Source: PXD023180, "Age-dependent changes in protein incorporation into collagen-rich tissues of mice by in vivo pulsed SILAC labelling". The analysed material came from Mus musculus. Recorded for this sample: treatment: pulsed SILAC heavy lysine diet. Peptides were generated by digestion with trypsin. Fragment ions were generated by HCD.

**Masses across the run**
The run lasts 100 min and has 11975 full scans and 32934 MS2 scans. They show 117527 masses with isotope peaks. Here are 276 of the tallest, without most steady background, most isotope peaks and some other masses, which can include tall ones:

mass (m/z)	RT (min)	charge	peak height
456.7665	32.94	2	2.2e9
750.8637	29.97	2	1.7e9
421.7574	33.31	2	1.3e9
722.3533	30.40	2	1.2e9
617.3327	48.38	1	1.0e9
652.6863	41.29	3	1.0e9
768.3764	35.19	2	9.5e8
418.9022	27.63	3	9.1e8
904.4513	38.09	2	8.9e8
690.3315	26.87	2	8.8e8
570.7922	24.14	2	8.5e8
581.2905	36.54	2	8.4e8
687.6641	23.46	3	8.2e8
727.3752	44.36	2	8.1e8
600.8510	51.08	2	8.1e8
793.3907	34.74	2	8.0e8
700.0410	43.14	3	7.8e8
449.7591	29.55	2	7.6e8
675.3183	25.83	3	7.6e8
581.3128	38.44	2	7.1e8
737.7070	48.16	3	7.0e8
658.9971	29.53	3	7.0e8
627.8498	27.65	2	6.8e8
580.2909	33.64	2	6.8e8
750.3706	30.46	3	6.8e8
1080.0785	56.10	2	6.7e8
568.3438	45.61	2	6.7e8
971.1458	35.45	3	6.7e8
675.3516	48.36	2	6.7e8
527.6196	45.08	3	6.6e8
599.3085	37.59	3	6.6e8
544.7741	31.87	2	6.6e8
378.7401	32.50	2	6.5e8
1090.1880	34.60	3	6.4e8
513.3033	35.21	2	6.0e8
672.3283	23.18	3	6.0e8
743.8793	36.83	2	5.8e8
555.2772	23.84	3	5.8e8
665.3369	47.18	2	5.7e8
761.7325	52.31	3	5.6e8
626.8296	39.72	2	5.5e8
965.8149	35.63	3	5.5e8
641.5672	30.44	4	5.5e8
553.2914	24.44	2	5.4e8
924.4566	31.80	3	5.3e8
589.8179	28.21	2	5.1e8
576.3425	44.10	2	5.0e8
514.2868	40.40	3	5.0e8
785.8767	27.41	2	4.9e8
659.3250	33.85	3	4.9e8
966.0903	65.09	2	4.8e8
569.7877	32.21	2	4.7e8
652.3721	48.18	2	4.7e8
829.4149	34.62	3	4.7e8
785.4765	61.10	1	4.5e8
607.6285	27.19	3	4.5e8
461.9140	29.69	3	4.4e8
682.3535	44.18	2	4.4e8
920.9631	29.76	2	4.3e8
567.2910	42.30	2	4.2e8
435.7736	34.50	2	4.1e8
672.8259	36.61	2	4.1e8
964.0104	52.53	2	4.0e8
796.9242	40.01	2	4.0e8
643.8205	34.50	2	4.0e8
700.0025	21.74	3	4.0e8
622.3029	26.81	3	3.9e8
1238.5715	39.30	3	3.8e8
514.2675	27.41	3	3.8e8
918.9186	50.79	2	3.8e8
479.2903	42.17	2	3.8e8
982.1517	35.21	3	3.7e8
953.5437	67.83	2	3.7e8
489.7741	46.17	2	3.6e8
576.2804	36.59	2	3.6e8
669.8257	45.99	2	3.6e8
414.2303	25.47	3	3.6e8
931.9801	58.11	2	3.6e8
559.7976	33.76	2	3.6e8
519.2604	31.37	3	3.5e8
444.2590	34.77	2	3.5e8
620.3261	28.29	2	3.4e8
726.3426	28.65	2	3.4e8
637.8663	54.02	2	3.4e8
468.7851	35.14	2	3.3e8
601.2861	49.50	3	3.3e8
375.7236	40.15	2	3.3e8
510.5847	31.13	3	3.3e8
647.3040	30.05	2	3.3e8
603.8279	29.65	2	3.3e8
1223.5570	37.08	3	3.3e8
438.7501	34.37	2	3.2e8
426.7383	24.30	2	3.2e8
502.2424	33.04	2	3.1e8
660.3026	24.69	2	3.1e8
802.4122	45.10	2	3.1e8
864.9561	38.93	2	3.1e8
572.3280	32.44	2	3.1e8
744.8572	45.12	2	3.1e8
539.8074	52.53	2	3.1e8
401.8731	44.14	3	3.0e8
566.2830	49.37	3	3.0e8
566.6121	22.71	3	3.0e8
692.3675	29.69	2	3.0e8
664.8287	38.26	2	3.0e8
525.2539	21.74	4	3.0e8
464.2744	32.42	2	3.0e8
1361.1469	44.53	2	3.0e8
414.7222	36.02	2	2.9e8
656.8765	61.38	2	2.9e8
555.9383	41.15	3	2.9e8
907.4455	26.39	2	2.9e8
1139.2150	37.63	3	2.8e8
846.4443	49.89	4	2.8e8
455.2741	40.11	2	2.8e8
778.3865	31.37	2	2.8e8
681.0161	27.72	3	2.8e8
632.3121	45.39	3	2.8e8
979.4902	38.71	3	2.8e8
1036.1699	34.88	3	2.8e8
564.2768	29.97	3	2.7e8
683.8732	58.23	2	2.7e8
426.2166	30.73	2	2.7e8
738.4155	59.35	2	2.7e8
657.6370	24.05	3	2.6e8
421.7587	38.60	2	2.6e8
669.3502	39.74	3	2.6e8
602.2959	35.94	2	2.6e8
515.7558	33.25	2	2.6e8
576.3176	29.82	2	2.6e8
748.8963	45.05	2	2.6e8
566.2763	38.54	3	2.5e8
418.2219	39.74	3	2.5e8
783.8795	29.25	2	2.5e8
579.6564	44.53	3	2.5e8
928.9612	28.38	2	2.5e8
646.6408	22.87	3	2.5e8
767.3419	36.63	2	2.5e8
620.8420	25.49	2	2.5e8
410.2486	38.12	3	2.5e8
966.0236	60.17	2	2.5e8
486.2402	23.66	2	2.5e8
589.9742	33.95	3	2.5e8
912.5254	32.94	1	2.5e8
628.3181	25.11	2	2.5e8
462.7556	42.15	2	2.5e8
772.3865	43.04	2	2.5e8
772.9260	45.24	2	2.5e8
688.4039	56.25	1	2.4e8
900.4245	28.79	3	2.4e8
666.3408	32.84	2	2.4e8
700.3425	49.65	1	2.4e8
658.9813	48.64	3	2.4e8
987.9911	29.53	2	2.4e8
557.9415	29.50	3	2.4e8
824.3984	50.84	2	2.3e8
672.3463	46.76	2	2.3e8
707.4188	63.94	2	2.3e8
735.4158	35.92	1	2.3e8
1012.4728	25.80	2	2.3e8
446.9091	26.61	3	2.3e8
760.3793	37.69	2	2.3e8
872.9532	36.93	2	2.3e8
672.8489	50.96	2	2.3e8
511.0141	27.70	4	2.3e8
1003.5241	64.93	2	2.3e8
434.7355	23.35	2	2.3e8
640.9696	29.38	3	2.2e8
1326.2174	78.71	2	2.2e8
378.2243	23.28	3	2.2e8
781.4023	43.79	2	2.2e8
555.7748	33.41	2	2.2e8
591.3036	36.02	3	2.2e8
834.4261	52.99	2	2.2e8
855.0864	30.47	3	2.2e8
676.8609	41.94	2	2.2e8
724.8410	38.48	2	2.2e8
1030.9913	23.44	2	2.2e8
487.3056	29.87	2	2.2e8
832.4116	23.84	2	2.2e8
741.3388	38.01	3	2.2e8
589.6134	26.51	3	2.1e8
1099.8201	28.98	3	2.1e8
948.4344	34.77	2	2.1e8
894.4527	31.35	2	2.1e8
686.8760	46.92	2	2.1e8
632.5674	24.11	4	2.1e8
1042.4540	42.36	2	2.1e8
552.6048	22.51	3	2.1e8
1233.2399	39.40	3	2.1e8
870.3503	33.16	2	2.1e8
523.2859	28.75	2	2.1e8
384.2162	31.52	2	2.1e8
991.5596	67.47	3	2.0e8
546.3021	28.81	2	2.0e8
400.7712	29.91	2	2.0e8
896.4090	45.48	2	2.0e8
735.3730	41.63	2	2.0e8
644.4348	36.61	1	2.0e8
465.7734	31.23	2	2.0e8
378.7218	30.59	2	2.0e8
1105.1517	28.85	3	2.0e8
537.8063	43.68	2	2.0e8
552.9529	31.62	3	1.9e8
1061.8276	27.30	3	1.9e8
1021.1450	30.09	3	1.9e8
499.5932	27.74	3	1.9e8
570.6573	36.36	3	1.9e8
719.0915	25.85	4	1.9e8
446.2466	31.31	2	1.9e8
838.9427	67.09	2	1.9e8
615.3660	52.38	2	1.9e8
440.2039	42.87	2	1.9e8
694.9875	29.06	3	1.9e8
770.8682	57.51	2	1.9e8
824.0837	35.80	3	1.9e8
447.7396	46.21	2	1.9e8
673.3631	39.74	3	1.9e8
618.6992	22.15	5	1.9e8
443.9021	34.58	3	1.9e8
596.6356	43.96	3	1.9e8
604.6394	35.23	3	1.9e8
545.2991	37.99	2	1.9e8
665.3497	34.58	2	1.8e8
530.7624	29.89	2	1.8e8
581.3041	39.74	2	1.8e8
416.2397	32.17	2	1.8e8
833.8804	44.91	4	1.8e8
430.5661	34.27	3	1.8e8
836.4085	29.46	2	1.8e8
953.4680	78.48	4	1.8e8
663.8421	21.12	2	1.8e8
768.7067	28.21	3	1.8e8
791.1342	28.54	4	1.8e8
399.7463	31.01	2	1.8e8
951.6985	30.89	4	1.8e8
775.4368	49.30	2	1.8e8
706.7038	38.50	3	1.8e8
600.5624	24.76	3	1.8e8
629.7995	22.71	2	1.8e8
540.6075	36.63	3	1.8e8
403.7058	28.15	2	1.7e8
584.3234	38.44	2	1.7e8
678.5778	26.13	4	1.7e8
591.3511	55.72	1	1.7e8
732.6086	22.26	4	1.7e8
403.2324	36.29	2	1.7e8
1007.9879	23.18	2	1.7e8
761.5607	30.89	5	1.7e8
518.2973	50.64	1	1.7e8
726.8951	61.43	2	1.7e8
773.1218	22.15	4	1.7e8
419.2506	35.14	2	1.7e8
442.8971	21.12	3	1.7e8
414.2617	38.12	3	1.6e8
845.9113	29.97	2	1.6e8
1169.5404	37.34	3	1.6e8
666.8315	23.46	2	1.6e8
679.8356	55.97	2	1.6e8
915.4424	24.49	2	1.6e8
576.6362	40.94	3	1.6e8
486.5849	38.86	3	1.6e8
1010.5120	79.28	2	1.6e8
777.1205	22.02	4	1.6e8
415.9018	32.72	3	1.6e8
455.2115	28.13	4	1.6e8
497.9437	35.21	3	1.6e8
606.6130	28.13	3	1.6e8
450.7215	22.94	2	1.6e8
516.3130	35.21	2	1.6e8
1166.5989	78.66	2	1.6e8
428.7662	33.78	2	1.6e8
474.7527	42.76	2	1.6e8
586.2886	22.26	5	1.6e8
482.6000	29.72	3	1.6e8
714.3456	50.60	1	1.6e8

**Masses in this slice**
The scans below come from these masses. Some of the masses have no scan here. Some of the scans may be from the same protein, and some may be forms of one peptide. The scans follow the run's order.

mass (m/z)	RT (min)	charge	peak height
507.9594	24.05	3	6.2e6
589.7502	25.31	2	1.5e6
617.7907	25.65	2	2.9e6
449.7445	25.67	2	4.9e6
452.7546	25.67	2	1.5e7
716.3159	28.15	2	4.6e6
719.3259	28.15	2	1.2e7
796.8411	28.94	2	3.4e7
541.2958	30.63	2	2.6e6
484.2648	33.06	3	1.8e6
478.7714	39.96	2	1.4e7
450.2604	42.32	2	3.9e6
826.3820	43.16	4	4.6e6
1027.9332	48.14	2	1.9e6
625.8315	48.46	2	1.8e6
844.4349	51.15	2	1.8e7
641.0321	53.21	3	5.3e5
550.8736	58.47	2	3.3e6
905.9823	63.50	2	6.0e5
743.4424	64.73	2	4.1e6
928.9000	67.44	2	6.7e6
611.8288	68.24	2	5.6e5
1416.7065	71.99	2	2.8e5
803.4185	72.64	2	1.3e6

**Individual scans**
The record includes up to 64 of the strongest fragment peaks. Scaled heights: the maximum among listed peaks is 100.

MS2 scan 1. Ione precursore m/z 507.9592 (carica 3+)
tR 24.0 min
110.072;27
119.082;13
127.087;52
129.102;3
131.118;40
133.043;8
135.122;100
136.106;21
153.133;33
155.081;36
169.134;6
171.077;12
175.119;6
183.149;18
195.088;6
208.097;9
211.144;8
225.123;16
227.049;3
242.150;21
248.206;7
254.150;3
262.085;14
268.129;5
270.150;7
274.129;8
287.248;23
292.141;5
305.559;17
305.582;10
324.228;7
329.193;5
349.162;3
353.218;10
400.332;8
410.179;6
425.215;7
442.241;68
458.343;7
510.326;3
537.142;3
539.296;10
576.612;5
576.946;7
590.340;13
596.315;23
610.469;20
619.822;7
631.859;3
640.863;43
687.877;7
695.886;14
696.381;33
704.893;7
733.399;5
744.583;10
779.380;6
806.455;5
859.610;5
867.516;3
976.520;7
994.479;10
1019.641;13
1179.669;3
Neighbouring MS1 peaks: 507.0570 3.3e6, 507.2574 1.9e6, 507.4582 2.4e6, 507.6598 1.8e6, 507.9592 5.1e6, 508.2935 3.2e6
Annotation: 133.04 is imm(C(cam)); 135.12 is y1-H2O; 136.11 is y1-NH3; 153.13 is y1; 225.12 is b2-NH3; 242.15 is b2; 287.25 is y2; 324.23 is int PLL; 400.33 is y3; 410.18 is int C(+57.02)DK(+6.02); 458.34 is int K(+6.02)PLL; 510.33 is y8^2; 537.14 is int TC(+57.02)C(+57.02)D; 590.34 is y9^2; 610.47 is y5; 631.86 is y10-H2O^2; 640.86 is y10^2; 695.89 is y11-H2O^2; 696.38 is y11-NH3^2; 704.89 is y11^2; 744.58 is y6; 859.61 is y7; 1019.64 is y8; 1179.67 is y9
Rank 1: LQTC(+57.02)C(+57.02)DK(+6.02)PLLK(+6.02)K(+6.02)
Confidence: 0.99
Alternative assignments: none close

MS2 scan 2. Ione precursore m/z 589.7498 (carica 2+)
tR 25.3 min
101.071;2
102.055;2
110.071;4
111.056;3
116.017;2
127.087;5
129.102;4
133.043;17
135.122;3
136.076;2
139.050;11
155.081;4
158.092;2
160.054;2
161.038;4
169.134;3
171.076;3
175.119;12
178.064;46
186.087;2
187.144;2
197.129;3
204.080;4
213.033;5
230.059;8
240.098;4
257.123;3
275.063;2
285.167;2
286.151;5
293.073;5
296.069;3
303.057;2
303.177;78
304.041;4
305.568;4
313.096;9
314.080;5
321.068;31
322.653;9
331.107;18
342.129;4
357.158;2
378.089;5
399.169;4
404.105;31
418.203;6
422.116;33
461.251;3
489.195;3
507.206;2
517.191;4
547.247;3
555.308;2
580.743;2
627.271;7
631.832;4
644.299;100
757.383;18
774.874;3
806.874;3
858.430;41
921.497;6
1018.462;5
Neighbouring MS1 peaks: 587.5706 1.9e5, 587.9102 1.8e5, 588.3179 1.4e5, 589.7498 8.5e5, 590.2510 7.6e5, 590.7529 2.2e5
Annotation: 101.07 is imm(Q); 102.06 is imm(E); 133.04 is a1; 158.09 is y1-NH3; 175.12 is y1; 285.17 is y2-H2O; 286.15 is y2-NH3; 293.07 is a2; 303.06 is b2-H2O; 303.18 is y2; 321.07 is b2; 322.65 is y5^2; 342.13 is int PED; 404.11 is b3-H2O; 418.20 is y3; 422.12 is b3; 517.19 is b4-H2O; 547.25 is y4; 580.74 is p-H2O^2; 627.27 is y5-NH3; 644.30 is y5; 757.38 is y6; 858.43 is y7; 1018.46 is y8
Rank 1: C(+57.02)C(+57.02)TLPEDQR
Confidence: 0.99
Alternative assignments: none close

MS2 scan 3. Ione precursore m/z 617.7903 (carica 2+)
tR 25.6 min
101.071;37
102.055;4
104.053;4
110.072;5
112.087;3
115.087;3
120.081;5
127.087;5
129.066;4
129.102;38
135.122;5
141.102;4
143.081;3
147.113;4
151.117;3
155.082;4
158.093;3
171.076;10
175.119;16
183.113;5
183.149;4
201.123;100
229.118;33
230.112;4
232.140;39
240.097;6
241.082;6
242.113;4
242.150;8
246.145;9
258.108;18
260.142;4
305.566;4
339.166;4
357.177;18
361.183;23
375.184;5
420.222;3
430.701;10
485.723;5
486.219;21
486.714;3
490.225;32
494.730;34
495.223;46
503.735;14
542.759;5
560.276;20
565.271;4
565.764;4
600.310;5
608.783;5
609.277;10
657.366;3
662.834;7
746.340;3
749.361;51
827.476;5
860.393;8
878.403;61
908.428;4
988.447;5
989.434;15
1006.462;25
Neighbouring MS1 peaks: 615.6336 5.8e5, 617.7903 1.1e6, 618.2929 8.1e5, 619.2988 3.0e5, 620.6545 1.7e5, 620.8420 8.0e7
Annotation: 101.07 is imm(Q); 102.06 is imm(E); 104.05 is imm(M); 112.09 is imm(R-NH3); 158.09 is y1-NH3; 175.12 is y1; 201.12 is a2; 229.12 is b2; 230.11 is int QE-CO; 232.14 is y2; 240.10 is int QE-H2O; 242.15 is int LQ; 258.11 is int QE; 260.14 is int MK; 339.17 is b3-H2O; 357.18 is b3; 361.18 is y3; 375.18 is y6^2; 430.70 is y7-H2O^2; 486.22 is b4; 490.23 is y4; 494.73 is y8-H2O^2; 495.22 is y8-NH3^2; 503.74 is y8^2; 560.28 is y9^2; 600.31 is y5-H2O; 608.78 is p-H2O^2; 609.28 is p-NH3^2; 749.36 is y6; 860.39 is y7-H2O; 878.40 is y7; 988.45 is y8-H2O; 989.43 is y8-NH3; 1006.46 is y8
Rank 1: DLQEMKEEGR
Confidence: 0.99
Alternative assignments: none close

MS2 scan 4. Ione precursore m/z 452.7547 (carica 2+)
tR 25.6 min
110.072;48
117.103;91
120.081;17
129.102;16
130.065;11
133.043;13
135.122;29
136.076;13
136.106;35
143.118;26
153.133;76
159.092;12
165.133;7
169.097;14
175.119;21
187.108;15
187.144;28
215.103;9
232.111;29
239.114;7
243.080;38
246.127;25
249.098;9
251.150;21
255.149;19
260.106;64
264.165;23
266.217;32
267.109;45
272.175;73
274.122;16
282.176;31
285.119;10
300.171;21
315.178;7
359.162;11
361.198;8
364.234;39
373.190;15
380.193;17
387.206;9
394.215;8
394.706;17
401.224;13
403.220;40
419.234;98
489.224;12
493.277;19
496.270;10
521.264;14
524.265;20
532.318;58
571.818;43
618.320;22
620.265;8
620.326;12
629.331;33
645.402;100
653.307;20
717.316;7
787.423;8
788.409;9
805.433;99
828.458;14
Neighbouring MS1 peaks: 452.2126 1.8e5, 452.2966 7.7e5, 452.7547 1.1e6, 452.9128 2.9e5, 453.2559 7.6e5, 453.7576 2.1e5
Annotation: 110.07 is imm(H); 133.04 is imm(C(cam)); 135.12 is y1-H2O; 136.11 is y1-NH3; 153.13 is y1; 232.11 is a2; 239.11 is int HE-CO; 246.13 is int C(+57.02)L-CO; 249.10 is int HE-H2O; 251.15 is int LH; 260.11 is b2; 264.17 is y2-H2O; 267.11 is int HE; 274.12 is int C(+57.02)L; 282.18 is y2; 364.23 is int LLH; 373.19 is b3; 380.19 is int LHE; 387.21 is int C(+57.02)LL; 394.22 is y6-H2O^2; 394.71 is y6-NH3^2; 401.22 is y3-H2O; 403.22 is y6^2; 419.23 is y3; 493.28 is int LLHE; 524.27 is int C(+57.02)LLH; 532.32 is y4; 645.40 is y5; 787.42 is y6-H2O; 788.41 is y6-NH3; 805.43 is y6
Rank 1: VC(+57.02)LLHEK(+6.02)
Confidence: 0.99
Alternative assignments: none close

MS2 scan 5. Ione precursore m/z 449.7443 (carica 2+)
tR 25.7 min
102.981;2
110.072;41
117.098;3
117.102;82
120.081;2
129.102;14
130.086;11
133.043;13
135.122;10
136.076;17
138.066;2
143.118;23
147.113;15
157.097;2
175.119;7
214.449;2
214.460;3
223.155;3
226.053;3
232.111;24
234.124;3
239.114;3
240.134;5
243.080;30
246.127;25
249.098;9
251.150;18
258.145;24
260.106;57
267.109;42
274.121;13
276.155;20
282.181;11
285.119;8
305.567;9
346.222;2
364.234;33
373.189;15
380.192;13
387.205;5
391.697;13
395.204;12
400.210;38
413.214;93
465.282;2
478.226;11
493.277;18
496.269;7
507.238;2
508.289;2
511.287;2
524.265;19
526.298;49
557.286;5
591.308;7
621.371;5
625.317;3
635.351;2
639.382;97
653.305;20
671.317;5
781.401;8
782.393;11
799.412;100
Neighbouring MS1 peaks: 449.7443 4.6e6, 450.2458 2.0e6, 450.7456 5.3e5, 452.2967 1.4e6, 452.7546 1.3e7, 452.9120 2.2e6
Relative to scan 4, this peptide measures about 6.02 Da lighter. Shared peaks include that scan's b2 and b3. Moved by the same mass: scan 4's y1 to 147.11, y2 to 276.16, y3 to 413.21, y4 to 526.30, y5 to 639.38.
Annotation: 110.07 is imm(H); 129.10 is y1-H2O; 130.09 is y1-NH3; 133.04 is imm(C(cam)); 147.11 is y1; 223.16 is int LH-CO; 232.11 is a2; 239.11 is int HE-CO; 246.13 is int C(+57.02)L-CO; 249.10 is int HE-H2O; 251.15 is int LH; 258.15 is y2-H2O; 260.11 is b2; 267.11 is int HE; 274.12 is int C(+57.02)L; 276.16 is y2; 364.23 is int LLH; 373.19 is b3; 380.19 is int LHE; 387.21 is int C(+57.02)LL; 391.70 is y6-NH3^2; 395.20 is y3-H2O; 400.21 is y6^2; 413.21 is y3; 493.28 is int LLHE; 508.29 is y4-H2O; 524.27 is int C(+57.02)LLH; 526.30 is y4; 621.37 is y5-H2O; 639.38 is y5; 781.40 is y6-H2O; 782.39 is y6-NH3; 799.41 is y6
Rank 1: VC(+57.02)LLHEK
Confidence: 0.99
Alternative assignments: none close

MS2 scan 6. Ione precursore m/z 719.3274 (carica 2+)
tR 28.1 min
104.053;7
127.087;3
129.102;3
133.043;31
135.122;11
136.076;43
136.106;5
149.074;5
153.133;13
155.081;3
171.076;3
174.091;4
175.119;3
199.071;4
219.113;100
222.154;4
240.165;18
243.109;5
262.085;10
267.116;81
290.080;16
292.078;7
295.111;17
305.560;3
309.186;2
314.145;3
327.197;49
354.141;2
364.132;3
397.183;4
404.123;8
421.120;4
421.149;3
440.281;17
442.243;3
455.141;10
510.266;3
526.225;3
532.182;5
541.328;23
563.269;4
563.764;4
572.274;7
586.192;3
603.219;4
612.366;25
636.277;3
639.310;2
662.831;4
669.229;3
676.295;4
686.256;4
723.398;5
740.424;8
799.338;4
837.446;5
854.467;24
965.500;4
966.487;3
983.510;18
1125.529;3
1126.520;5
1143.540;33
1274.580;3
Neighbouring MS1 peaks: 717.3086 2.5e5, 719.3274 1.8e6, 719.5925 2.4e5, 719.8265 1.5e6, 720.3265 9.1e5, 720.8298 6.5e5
Annotation: 104.05 is imm(M); 133.04 is imm(C(cam)); 135.12 is y1-H2O; 136.08 is imm(Y); 136.11 is y1-NH3; 153.13 is y1; 222.15 is y2-H2O; 240.17 is y2; 243.11 is int NQ; 262.09 is int C(+57.02)E-CO; 267.12 is a2; 290.08 is int C(+57.02)E; 292.08 is int MC(+57.02); 295.11 is b2; 309.19 is y3-H2O; 314.15 is int NQA; 327.20 is y3; 404.12 is int C(+57.02)EN; 421.12 is int MC(+57.02)E; 440.28 is y4; 455.14 is b3; 532.18 is int C(+57.02)ENQ; 541.33 is y5; 563.27 is y10-H2O^2; 563.76 is y10-NH3^2; 572.27 is y10^2; 612.37 is y6; 723.40 is y7-NH3; 740.42 is y7; 837.45 is y8-NH3; 854.47 is y8; 965.50 is y9-H2O; 966.49 is y9-NH3; 983.51 is y9; 1125.53 is y10-H2O; 1126.52 is y10-NH3; 1143.54 is y10; 1274.58 is y11
Rank 1: YMC(+57.02)ENQATISSK(+6.02)
Confidence: 0.99
Alternative assignments: none close

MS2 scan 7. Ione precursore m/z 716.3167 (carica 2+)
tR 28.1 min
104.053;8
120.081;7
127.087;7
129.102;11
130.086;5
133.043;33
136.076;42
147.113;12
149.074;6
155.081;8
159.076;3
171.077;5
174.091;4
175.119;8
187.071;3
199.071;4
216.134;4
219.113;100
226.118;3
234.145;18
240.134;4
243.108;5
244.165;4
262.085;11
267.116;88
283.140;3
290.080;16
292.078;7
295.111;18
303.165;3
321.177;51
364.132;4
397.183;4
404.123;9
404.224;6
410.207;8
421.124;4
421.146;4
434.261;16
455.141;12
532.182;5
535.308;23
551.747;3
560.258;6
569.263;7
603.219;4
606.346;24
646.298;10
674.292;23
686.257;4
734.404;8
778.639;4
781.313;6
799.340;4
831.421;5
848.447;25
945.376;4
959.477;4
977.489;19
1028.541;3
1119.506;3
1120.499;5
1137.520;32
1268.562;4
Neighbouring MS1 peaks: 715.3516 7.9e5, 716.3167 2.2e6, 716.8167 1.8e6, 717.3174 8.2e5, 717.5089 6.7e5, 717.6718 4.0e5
Relative to scan 6, this peptide measures about 6.02 Da lighter. Shared peaks include scan 6's b2 and b3. Moved by the same mass: scan 6's y1 to 147.11, y2 to 234.15, y3 to 321.18, y4 to 434.26, y5 to 535.31.
Annotation: 104.05 is imm(M); 129.10 is y1-H2O; 130.09 is y1-NH3; 133.04 is imm(C(cam)); 136.08 is imm(Y); 147.11 is y1; 216.13 is y2-H2O; 234.15 is y2; 243.11 is int NQ; 262.09 is int C(+57.02)E-CO; 267.12 is a2; 290.08 is int C(+57.02)E; 292.08 is int MC(+57.02); 295.11 is b2; 303.17 is y3-H2O; 321.18 is y3; 404.12 is int C(+57.02)EN; 421.12 is int MC(+57.02)E; 434.26 is y4; 455.14 is b3; 532.18 is int C(+57.02)ENQ; 535.31 is y5; 560.26 is y10-H2O^2; 569.26 is y10^2; 606.35 is y6; 734.40 is y7; 831.42 is y8-NH3; 848.45 is y8; 959.48 is y9-H2O; 977.49 is y9; 1119.51 is y10-H2O; 1120.50 is y10-NH3; 1137.52 is y10; 1268.56 is y11
Rank 1: YMC(+57.02)ENQATISSK
Confidence: 0.99
Alternative assignments: none close

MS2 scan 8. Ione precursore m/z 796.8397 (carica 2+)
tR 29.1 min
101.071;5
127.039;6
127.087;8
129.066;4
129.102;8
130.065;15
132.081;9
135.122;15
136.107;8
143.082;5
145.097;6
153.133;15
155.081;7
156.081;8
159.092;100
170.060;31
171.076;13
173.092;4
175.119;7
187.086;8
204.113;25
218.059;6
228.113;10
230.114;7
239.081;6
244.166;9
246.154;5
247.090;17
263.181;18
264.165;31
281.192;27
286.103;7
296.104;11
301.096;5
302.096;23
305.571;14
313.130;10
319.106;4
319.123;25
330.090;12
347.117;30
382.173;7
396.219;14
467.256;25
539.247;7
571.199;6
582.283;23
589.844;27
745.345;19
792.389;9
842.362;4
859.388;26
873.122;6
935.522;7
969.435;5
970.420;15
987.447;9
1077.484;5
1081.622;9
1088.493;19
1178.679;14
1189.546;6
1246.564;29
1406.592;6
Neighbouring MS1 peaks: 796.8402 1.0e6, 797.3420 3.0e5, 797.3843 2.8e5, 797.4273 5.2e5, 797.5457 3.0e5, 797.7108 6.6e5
Annotation: nothing assigned
Rank 1: none found

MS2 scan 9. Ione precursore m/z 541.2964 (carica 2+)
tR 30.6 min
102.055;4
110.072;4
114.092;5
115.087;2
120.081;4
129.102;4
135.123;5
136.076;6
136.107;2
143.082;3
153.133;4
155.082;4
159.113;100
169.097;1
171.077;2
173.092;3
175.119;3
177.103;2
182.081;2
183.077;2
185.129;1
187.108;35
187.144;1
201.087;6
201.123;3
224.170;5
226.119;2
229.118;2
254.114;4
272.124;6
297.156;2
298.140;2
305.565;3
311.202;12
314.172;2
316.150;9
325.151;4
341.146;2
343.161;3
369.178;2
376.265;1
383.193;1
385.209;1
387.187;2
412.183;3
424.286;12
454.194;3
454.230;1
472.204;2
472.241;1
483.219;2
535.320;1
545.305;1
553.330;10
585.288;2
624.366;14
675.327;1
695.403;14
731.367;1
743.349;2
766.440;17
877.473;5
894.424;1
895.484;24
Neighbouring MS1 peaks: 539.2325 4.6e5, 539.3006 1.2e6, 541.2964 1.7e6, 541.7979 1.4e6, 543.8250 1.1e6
Annotation: 102.06 is imm(E); 115.09 is int AA-CO; 135.12 is y1-H2O; 136.11 is y1-NH3; 143.08 is int AA; 153.13 is y1; 159.11 is a2; 169.10 is b2-H2O; 173.09 is int EA-CO; 183.08 is int EA-H2O; 187.11 is b2; 201.09 is int EA; 201.12 is int LS; 224.17 is y2; 229.12 is int VE; 254.11 is int EAA-H2O; 272.12 is int EAA; 298.14 is b3-H2O; 311.20 is y3; 314.17 is int AEL; 316.15 is b3; 343.16 is int EAAA; 369.18 is b4-H2O; 385.21 is int AAEL; 387.19 is b4; 424.29 is y4; 535.32 is y5-H2O; 553.33 is y5; 624.37 is y6; 695.40 is y7; 766.44 is y8; 877.47 is y9-H2O; 895.48 is y9
Rank 1: SVEAAAELSAK(+6.02)
Confidence: 0.99
Alternative assignments: none close

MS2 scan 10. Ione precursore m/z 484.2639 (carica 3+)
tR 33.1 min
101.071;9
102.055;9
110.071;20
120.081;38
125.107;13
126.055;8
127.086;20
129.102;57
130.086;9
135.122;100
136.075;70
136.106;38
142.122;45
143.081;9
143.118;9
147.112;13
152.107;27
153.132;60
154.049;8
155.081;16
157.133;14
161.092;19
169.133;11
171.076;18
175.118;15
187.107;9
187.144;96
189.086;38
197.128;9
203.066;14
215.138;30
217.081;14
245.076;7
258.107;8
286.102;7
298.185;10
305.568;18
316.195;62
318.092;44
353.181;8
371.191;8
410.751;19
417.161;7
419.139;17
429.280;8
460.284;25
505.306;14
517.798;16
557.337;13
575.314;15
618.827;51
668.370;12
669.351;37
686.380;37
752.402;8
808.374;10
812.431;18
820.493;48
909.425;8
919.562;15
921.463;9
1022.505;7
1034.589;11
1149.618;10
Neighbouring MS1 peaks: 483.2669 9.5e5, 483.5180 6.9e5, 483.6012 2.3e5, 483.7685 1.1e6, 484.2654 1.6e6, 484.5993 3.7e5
Annotation: 101.07 is imm(Q); 102.06 is imm(E); 135.12 is y1-H2O; 136.08 is imm(Y); 136.11 is y1-NH3; 153.13 is y1; 161.09 is int TS-CO; 171.08 is int TS-H2O; 187.14 is a2; 189.09 is int TS; 197.13 is b2-H2O; 203.07 is int SD; 215.14 is b2; 258.11 is int EQ; 298.19 is y2-H2O; 316.20 is y2; 318.09 is int SDD; 353.18 is int EQI-H2O; 371.19 is int EQI; 410.75 is y6^2; 417.16 is int SDDV; 419.14 is int TSDD; 429.28 is y3; 460.28 is y7^2; 505.31 is int K(+6.02)EQI; 517.80 is y8^2; 557.34 is y4; 575.31 is y9^2; 618.83 is y10^2; 668.37 is y5-H2O; 669.35 is y11^2; 686.38 is y5; 820.49 is y6; 919.56 is y7; 1022.51 is b9; 1034.59 is y8; 1149.62 is y9
Rank 1: LTSDDVK(+6.02)EQIYK(+6.02)
Confidence: 0.99
Alternative assignments: none close

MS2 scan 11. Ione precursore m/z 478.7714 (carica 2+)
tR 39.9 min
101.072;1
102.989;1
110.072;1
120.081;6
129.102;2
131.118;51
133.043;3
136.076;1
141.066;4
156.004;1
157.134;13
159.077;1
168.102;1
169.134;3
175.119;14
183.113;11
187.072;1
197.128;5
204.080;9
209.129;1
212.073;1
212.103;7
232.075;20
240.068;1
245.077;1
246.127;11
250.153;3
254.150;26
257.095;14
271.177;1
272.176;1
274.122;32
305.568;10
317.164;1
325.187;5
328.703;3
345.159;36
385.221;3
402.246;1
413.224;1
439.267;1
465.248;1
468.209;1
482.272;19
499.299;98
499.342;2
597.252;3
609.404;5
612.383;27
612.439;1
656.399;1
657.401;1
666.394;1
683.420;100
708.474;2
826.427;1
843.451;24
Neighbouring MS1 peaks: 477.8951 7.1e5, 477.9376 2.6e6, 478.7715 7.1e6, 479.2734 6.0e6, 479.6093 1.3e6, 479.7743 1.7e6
Annotation: 133.04 is imm(C(cam)); 175.12 is y1; 204.08 is int C(+57.02)A-CO; 212.10 is int PN; 232.08 is int C(+57.02)A; 246.13 is a2; 250.15 is y4^2; 271.18 is y2-NH3; 274.12 is b2; 317.16 is a3; 325.19 is int IPN; 345.16 is b3; 385.22 is y3-NH3; 402.25 is y3; 482.27 is y4-NH3; 499.30 is y4; 612.38 is y5; 666.39 is y6-NH3; 683.42 is y6; 826.43 is y7-NH3; 843.45 is y7
Rank 1: LC(+57.02)AIPNLR
Confidence: 0.99
Alternative assignments: none close

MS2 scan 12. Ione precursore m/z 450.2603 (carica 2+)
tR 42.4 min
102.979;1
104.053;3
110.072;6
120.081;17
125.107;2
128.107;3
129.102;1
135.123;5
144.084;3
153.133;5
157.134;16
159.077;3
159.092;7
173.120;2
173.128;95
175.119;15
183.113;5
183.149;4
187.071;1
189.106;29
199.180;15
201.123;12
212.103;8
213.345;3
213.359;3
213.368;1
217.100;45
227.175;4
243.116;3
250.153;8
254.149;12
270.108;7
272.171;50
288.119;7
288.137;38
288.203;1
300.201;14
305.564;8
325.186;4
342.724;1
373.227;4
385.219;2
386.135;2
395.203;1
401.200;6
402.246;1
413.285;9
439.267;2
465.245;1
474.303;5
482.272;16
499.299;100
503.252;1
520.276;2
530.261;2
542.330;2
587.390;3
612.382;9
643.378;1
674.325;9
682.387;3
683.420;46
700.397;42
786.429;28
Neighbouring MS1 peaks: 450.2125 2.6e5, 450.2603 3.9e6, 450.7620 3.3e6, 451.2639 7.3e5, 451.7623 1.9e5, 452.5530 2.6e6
Against scan 11, this peptide measures about 57.02 Da lighter. The peaks in common include that scan's y1, y3, y4, y4^2, y5 and y6. Shifted by that mass: that scan's b2 to 217.10, b3 to 288.14, y7 to 786.43.
Annotation: 175.12 is y1; 189.11 is a2; 212.10 is int PN; 217.10 is b2; 250.15 is y4^2; 288.14 is b3; 288.20 is y2; 325.19 is int IPN; 385.22 is y3-NH3; 402.25 is y3; 482.27 is y4-NH3; 499.30 is y4; 612.38 is y5; 683.42 is y6; 786.43 is y7
Rank 1: LCAIPNLR
Confidence: 0.99
Alternative assignments: none close

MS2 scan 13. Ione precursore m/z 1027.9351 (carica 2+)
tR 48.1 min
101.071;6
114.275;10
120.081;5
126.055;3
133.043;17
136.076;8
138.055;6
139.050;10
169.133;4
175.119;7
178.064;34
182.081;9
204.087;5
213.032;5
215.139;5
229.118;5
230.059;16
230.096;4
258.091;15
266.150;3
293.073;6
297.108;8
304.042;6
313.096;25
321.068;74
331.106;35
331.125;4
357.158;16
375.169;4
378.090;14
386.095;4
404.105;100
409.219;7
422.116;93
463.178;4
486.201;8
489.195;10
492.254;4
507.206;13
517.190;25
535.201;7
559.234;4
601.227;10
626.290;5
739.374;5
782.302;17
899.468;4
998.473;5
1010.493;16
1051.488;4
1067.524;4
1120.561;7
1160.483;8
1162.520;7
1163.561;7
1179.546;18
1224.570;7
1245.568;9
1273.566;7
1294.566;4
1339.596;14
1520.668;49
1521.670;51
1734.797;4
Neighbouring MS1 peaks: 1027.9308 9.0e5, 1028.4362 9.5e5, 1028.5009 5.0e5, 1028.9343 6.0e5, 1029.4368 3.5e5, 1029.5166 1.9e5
Relative to scan 2, the neutral mass is about 876.37 Da heavier. Shared peaks include that scan's b2 and b3. Shifted by that mass: scan 2's y1 to 1051.49 (y8 here), y2 to 1179.55 (y9 here), y3 to 1294.57 (y10 here), y5 to 1520.67 (y12 here), y7 to 1734.80 (y14 here).
Annotation: 101.07 is imm(Q); 133.04 is a1; 136.08 is imm(Y); 182.08 is y1; 215.14 is int TL; 229.12 is int VE; 230.10 is int PC(+57.02)-CO; 258.09 is int PC(+57.02); 293.07 is a2; 297.11 is y2; 321.07 is b2; 357.16 is int PC(+57.02)V; 375.17 is int C(+57.02)TL; 404.11 is b3-H2O; 422.12 is b3; 486.20 is int PC(+57.02)VE; 507.21 is y4-H2O; 517.19 is b4-H2O; 535.20 is b4; 601.23 is int PC(+57.02)VED; 626.29 is int PEDQR; 739.37 is int PEDQRL; 782.30 is y6; 1051.49 is y8; 1160.48 is b9; 1162.52 is y9-NH3; 1179.55 is y9; 1245.57 is a10; 1273.57 is b10; 1294.57 is y10; 1520.67 is y12; 1521.67 is y12 M+1; 1734.80 is y14
Rank 1: C(+57.02)C(+57.02)TLPEDQRLPC(+57.02)VEDY
Confidence: 0.99
Alternative assignments: none close

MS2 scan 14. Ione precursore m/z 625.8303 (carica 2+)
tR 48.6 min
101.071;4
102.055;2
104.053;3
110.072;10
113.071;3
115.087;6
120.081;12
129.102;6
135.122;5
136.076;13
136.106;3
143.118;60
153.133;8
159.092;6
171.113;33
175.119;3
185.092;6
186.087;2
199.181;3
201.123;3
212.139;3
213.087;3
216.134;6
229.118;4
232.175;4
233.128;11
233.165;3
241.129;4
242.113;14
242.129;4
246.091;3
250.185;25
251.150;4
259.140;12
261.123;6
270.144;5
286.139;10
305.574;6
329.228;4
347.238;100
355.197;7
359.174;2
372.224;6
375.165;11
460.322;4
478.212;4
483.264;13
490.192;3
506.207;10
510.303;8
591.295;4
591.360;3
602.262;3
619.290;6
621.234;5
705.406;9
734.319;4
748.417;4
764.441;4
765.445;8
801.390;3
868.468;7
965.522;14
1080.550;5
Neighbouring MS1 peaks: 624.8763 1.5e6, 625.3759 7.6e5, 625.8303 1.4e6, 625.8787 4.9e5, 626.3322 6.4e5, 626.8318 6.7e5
Annotation: 104.05 is imm(M); 135.12 is y1-H2O; 136.08 is imm(Y); 136.11 is y1-NH3; 143.12 is a2; 153.13 is y1; 171.11 is b2; 185.09 is int DP-CO; 201.12 is int LD-CO; 213.09 is int DP; 229.12 is int LD; 232.18 is y2-H2O; 233.13 is int PY-CO; 246.09 is int NM; 250.19 is y2; 261.12 is int PY; 286.14 is b3; 329.23 is y3-H2O; 347.24 is y3; 359.17 is int NML; 375.17 is int PYN; 460.32 is y4; 483.26 is y8^2; 490.19 is int DPYN; 506.21 is int PYNM; 591.36 is y5; 619.29 is int PYNML; 705.41 is y6; 868.47 is y7; 965.52 is y8; 1080.55 is y9
Rank 1: GLDPYNMLPPK(+6.02)
Confidence: 0.99
Alternative assignments: none close

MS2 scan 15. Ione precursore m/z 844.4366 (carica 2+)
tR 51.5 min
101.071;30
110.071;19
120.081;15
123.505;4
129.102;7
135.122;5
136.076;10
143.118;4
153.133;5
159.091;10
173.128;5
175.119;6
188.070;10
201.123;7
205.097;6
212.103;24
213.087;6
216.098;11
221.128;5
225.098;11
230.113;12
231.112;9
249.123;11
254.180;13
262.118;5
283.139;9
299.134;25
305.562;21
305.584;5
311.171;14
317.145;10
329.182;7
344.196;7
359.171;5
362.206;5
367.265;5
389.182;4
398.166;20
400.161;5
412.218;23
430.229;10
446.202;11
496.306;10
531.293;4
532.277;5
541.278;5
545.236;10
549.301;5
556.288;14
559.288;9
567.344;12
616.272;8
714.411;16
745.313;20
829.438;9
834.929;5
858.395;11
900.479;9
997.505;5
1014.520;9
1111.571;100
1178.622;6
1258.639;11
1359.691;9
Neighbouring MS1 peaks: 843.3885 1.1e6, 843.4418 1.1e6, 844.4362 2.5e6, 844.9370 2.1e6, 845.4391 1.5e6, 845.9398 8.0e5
Annotation: 101.07 is imm(Q); 120.08 is imm(F); 135.12 is y1-H2O; 153.13 is y1; 173.13 is a2; 201.12 is b2; 212.10 is int PN; 216.10 is int SQ; 221.13 is int TF-CO; 230.11 is int QT; 231.11 is int TF-H2O; 249.12 is int TF; 254.18 is y2; 283.14 is int PNA; 299.13 is int SQT-H2O; 311.17 is b3-H2O; 317.15 is int SQT; 329.18 is b3; 359.17 is int FPN; 367.27 is y3; 398.17 is int PNAD; 412.22 is b4-H2O; 430.23 is b4; 496.31 is y4; 545.24 is int PNADF; 556.29 is y10^2; 559.29 is b5-H2O; 567.34 is y5; 616.27 is int PNADFA; 714.41 is y6; 829.44 is y7; 900.48 is y8; 1014.52 is y9; 1111.57 is y10; 1258.64 is y11; 1359.69 is y12
Rank 1: LSQTFPNADFAEITK(+6.02)
Confidence: 0.99
Alternative assignments: none close

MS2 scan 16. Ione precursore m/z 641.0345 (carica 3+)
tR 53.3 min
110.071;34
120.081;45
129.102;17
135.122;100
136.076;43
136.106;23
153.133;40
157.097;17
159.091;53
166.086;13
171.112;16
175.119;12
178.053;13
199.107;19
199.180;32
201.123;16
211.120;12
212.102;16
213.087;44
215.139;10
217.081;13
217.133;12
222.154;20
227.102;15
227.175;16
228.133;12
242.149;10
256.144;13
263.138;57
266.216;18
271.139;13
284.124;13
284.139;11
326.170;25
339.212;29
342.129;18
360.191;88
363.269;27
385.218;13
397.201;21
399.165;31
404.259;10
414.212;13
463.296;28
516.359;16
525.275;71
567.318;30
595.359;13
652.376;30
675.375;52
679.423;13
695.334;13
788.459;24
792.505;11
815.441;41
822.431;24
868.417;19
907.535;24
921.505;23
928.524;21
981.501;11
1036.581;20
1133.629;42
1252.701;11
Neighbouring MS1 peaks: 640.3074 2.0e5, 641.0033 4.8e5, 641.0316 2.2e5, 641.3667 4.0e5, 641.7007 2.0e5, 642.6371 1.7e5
Annotation: 110.07 is imm(H); 135.12 is y1-H2O; 136.08 is imm(Y); 136.11 is y1-NH3; 153.13 is y1; 222.15 is b2; 242.15 is int GLA; 266.22 is y2; 284.12 is int APD; 326.17 is int PDL; 342.13 is int PED; 414.21 is int LYH; 463.30 is b5; 516.36 is y4; 567.32 is y9^2; 675.38 is b7; 679.42 is y5; 788.46 is b8; 792.51 is y6; 907.54 is y7; 1036.58 is y8; 1133.63 is y9
Rank 1: SK(+6.02)GLAPDLPEDLYHLIK(+6.02)
Confidence: 0.99
Alternative assignments: none close

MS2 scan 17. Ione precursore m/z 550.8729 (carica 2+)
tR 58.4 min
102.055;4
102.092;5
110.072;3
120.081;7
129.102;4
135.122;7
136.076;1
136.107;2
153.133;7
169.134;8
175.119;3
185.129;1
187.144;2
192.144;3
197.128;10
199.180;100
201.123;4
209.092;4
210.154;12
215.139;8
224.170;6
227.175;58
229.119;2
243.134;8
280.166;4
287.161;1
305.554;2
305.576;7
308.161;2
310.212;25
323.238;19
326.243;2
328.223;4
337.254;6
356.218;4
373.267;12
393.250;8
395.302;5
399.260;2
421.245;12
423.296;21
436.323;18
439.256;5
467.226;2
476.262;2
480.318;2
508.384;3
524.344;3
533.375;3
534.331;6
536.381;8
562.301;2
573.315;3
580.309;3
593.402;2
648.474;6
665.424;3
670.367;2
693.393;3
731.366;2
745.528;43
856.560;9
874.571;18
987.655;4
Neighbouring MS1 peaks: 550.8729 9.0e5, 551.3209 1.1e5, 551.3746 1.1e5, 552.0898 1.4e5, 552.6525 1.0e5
Annotation: 102.06 is imm(E); 135.12 is y1-H2O; 136.11 is y1-NH3; 153.13 is y1; 169.13 is int PV-CO; 192.14 is y2-H2O; 197.13 is int PV; 199.18 is a2; 210.15 is y2; 215.14 is int LE-CO; 227.18 is b2; 243.13 is int LE; 310.21 is int PVL; 323.24 is y3; 326.24 is int VLL; 328.22 is a3; 356.22 is b3; 373.27 is y7^2; 423.30 is int PVLL; 436.32 is y4; 439.26 is int LEPV; 534.33 is b5-H2O; 536.38 is int PVLLL; 593.40 is int PVLLLG; 648.47 is y6; 665.42 is b6; 745.53 is y7; 856.56 is y8-H2O; 874.57 is y8; 987.66 is y9
Rank 1: LLEPVLLLGK(+6.02)
Confidence: 0.99
Alternative assignments: none close

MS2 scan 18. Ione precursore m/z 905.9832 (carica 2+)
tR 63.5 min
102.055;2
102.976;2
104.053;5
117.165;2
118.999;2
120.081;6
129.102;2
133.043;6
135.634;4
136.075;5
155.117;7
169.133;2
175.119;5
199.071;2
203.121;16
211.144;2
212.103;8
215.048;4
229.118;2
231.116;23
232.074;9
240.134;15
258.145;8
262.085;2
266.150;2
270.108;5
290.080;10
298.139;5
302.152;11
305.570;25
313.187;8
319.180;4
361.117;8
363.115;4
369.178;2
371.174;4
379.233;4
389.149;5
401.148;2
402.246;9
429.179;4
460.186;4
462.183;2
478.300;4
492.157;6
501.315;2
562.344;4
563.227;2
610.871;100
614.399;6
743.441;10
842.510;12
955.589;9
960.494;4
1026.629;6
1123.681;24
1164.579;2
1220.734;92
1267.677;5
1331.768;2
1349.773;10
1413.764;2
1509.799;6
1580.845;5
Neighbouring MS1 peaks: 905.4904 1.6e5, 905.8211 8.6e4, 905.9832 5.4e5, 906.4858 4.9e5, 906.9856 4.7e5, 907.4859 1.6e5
Annotation: 102.06 is imm(E); 104.05 is imm(M); 133.04 is imm(C(cam)); 175.12 is y1; 203.12 is a2; 229.12 is int VE; 231.12 is b2; 232.07 is int AC(+57.02); 262.09 is int C(+57.02)E-CO; 266.15 is int PPA; 290.08 is int C(+57.02)E; 302.15 is b3; 361.12 is int AC(+57.02)E; 363.12 is int MAC(+57.02); 379.23 is int PPAL; 402.25 is y4; 462.18 is b4; 478.30 is y9^2; 492.16 is int MAC(+57.02)E; 501.32 is y5; 562.34 is y11^2; 610.87 is y12^2; 614.40 is y6; 743.44 is y7; 842.51 is y8; 955.59 is y9; 1026.63 is y10; 1123.68 is y11; 1220.73 is y12; 1331.77 is y13-H2O; 1349.77 is y13; 1509.80 is y14; 1580.85 is y15
Rank 1: VMAC(+57.02)EPPALVELVGAVR
Confidence: 0.99
Alternative assignments: none close

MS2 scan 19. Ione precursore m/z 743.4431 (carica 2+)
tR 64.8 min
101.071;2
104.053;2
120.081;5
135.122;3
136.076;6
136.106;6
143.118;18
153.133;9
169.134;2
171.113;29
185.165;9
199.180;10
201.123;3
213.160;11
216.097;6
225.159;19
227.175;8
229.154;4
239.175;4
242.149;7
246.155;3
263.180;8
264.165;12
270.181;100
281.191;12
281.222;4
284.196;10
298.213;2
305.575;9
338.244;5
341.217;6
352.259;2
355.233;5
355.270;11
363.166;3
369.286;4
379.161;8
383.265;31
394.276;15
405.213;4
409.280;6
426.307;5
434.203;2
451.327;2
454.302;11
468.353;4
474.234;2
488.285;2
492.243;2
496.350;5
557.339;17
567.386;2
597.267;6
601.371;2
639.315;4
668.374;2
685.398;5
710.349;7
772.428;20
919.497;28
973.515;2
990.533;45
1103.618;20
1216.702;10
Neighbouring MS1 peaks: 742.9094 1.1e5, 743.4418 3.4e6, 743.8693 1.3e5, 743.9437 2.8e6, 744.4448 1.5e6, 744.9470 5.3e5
Annotation: 101.07 is imm(Q); 120.08 is imm(F); 135.12 is y1-H2O; 136.08 is imm(Y); 136.11 is y1-NH3; 143.12 is a2; 153.13 is y1; 171.11 is b2; 185.17 is int LV-CO; 199.18 is int LI-CO; 213.16 is int LV; 216.10 is int SQ; 227.18 is int LI; 242.15 is int LQ; 263.18 is y2-H2O; 264.17 is y2-NH3; 270.18 is b3; 281.19 is y2; 298.21 is int LIA; 355.27 is a4; 363.17 is int FSQ; 379.16 is int SQY; 383.27 is b4; 394.28 is y3; 405.21 is int QYL; 434.20 is int AFSQ; 468.35 is a5; 492.24 is int SQYL; 496.35 is b5; 557.34 is y4; 567.39 is b6; 668.37 is y5-NH3; 685.40 is y5; 772.43 is y6; 919.50 is y7; 973.52 is y8-NH3; 990.53 is y8; 1103.62 is y9; 1216.70 is y10
Rank 1: GLVLIAFSQYLQK(+6.02)
Confidence: 0.99
Alternative assignments: none close

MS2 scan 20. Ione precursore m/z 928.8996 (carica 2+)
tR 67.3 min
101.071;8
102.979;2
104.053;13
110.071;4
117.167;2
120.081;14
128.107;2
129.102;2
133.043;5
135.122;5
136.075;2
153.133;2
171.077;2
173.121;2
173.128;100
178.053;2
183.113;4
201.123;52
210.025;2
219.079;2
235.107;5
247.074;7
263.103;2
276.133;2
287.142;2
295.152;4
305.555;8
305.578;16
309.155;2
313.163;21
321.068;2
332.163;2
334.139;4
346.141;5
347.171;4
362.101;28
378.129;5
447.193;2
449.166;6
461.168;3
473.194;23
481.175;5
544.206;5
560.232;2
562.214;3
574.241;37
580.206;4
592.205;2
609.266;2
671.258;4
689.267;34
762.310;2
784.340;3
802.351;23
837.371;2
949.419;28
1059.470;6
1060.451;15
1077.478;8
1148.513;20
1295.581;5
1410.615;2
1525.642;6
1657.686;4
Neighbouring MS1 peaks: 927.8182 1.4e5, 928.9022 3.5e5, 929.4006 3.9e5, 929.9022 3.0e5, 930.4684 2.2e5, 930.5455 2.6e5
Annotation: 101.07 is imm(Q); 104.05 is imm(M); 120.08 is imm(F); 133.04 is imm(C(cam)); 135.12 is y1-H2O; 153.13 is y1; 173.13 is a2; 183.11 is b2-H2O; 201.12 is b2; 219.08 is int MD-CO; 235.11 is int DF-CO; 247.07 is int MD; 263.10 is int DF; 276.13 is int QF; 295.15 is y2-H2O; 313.16 is y2; 321.07 is int C(+57.02)C(+57.02); 332.16 is b3; 334.14 is int DFA; 346.14 is int VMD; 347.17 is int FAQ; 362.10 is int MDD; 378.13 is int DDF; 447.19 is b4; 449.17 is int DDFA; 461.17 is int VMDD; 473.19 is y3; 544.21 is b5-H2O; 562.21 is b5; 574.24 is y4; 671.26 is y5-H2O; 689.27 is y5; 762.31 is b7-H2O; 784.34 is y6-H2O; 802.35 is y6; 949.42 is y7; 1059.47 is y8-H2O; 1060.45 is y8-NH3; 1077.48 is y8; 1148.51 is y9; 1295.58 is y10; 1410.62 is y11; 1525.64 is y12
Rank 1: TVMDDFAQFLDTC(+57.02)C(+57.02)K(+6.02)
Confidence: 0.99
Alternative assignments: none close

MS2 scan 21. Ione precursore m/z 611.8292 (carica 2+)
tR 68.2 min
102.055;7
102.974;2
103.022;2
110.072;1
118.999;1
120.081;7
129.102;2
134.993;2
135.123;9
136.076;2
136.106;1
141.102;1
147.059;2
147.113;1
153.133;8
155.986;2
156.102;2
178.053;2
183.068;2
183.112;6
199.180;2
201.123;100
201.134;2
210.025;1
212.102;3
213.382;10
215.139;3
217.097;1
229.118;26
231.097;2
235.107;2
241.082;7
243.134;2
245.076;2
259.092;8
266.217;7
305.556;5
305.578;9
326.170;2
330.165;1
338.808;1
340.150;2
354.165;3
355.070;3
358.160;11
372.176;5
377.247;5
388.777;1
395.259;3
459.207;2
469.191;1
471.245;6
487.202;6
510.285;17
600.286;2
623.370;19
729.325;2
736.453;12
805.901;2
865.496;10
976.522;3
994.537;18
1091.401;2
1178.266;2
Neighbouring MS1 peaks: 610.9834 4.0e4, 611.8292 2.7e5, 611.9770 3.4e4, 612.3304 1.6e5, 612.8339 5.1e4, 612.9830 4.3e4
Annotation: 102.06 is imm(E); 135.12 is y1-H2O; 136.11 is y1-NH3; 153.13 is y1; 201.12 is a2; 215.14 is int IE-CO; 229.12 is b2; 231.10 is int EE-CO; 241.08 is int EE-H2O; 243.13 is int IE; 245.08 is int DE; 259.09 is int EE; 266.22 is y2; 330.17 is a3; 340.15 is b3-H2O; 354.17 is int IEE-H2O; 358.16 is b3; 372.18 is int IEE; 377.25 is y3-H2O; 395.26 is y3; 459.21 is a4; 469.19 is b4-H2O; 471.25 is int EIID; 487.20 is b4; 510.29 is y4; 600.29 is b5; 623.37 is y5; 736.45 is y6; 865.50 is y7; 976.52 is y8-H2O; 994.54 is y8
Rank 1: DIEEIIDELK(+6.02)
Confidence: 0.99
Alternative assignments: none close

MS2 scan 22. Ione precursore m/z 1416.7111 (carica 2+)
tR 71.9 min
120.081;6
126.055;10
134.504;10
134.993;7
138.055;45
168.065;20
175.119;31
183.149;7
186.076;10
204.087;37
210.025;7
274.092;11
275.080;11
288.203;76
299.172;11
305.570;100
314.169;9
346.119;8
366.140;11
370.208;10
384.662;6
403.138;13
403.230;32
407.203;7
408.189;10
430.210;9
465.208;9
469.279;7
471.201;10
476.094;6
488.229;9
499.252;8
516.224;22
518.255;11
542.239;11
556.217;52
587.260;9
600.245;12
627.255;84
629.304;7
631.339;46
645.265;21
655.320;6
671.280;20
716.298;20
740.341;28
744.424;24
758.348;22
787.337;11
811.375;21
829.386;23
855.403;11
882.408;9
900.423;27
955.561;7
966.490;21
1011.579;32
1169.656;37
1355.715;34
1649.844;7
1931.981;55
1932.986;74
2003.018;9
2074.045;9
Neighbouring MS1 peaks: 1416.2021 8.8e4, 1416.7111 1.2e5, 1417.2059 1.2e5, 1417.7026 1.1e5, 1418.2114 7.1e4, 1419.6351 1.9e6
Annotation: 120.08 is imm(F); 175.12 is y1; 275.08 is int GC(+57.02)G; 288.20 is y2; 299.17 is int GGAL; 346.12 is int C(+57.02)GGA; 403.23 is y3; 430.21 is int PGGAF; 518.26 is y4; 556.22 is b6-H2O; 627.26 is b7-H2O; 631.34 is y5; 645.27 is b7; 740.34 is b8-H2O; 744.42 is y6; 758.35 is b8; 811.38 is b9-H2O; 829.39 is b9; 882.41 is b10-H2O; 900.42 is b10; 966.49 is y19^2; 1011.58 is y9; 1169.66 is y11; 1355.72 is y13; 1649.84 is y15; 1931.98 is y19; 1932.99 is y19 M+1; 2003.02 is y20; 2074.05 is y21
Rank 1: ELGC(+57.02)GGALAAPGGAFFGEGTGPIILDDLR selected as M+1
Confidence: 0.99
Alternative assignments: none close

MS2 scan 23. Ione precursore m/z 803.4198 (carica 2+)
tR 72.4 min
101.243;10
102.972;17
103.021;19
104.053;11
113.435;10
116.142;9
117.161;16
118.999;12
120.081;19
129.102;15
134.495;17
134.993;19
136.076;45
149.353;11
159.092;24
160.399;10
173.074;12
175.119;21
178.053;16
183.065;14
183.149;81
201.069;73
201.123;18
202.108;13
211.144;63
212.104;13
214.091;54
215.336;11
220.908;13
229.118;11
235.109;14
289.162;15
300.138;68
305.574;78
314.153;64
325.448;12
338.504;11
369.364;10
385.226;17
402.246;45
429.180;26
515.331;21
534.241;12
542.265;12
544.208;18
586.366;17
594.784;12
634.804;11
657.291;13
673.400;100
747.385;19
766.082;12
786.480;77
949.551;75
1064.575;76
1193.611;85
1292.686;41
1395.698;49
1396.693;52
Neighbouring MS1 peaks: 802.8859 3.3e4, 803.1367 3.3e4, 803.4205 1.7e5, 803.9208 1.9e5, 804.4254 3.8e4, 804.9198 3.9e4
Annotation: 136.08 is imm(Y); 173.07 is int PC-CO; 175.12 is y1; 183.15 is a2; 201.07 is int PC; 201.12 is int LS; 211.14 is b2; 229.12 is int VE; 289.16 is y2; 300.14 is int PCV; 314.15 is b3; 402.25 is y3; 429.18 is int PCVE; 515.33 is y4; 542.27 is b5; 544.21 is int PCVED; 586.37 is y5; 657.29 is b6; 673.40 is y6; 786.48 is y7; 949.55 is y8; 1064.58 is y9; 1193.61 is y10; 1292.69 is y11; 1395.70 is y12; 1396.69 is y12 M+1
Rank 1: LPCVEDYLSAILNR
Confidence: 0.99
Alternative assignments: none close

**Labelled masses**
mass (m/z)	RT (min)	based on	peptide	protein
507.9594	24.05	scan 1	LQTC(+57.02)C(+57.02)DK(+6.02)PLLK(+6.02)K(+6.02)	Alb
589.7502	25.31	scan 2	C(+57.02)C(+57.02)TLPEDQR	Alb
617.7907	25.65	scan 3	DLQEMKEEGR	Slc2a1
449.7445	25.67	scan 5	VC(+57.02)LLHEK	Alb
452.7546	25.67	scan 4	VC(+57.02)LLHEK(+6.02)	Alb
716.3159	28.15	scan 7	YMC(+57.02)ENQATISSK	Alb
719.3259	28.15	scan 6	YMC(+57.02)ENQATISSK(+6.02)	Alb
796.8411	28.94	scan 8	unknown	-
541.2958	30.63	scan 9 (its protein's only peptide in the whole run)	SVEAAAELSAK(+6.02)	Ptms (rests on one peptide)
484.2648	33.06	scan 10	LTSDDVK(+6.02)EQIYK(+6.02)	Rps13
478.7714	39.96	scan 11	LC(+57.02)AIPNLR	Alb
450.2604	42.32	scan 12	LCAIPNLR	Alb
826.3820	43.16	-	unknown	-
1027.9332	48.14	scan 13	C(+57.02)C(+57.02)TLPEDQRLPC(+57.02)VEDY	Alb
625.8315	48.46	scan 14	GLDPYNMLPPK(+6.02)	Cox5b
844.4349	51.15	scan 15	LSQTFPNADFAEITK(+6.02)	Alb
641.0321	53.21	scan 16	SK(+6.02)GLAPDLPEDLYHLIK(+6.02)	Rps13
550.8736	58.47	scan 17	LLEPVLLLGK(+6.02)	Rps16
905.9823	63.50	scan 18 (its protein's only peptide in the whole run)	VMAC(+57.02)EPPALVELVGAVR	Ssc5d (rests on one peptide)
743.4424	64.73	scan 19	GLVLIAFSQYLQK(+6.02)	Alb
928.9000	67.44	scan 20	TVMDDFAQFLDTC(+57.02)C(+57.02)K(+6.02)	Alb
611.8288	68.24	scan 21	DIEEIIDELK(+6.02)	Ndufv2
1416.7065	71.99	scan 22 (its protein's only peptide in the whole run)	ELGC(+57.02)GGALAAPGGAFFGEGTGPIILDDLR selected as M+1	Ssc5d (rests on one peptide)
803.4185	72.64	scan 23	LPCVEDYLSAILNR	Alb

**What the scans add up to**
- Scans 1, 2, 4, 5, 6, 7, 11, 12, 13, 15, 19, 20 and 23: 10 peptides of Albumin (Alb, P07724). These scans cover residues 45-57, 98-105, 243-257, 287-310, 461-490 and 570-584 of its 608 residues.
- Scans 10 and 16: 2 peptides of Small ribosomal subunit protein uS15 (Rps13, P62301). These scans cover residues 28-39 and 77-93 of its 151 residues.
- Scans 18 and 22: 2 peptides of Soluble scavenger receptor cysteine-rich domain-containing protein SSC5D (Ssc5d, Q8BV57). These scans cover residues 345-373 and 1280-1296 of its 1371 residues.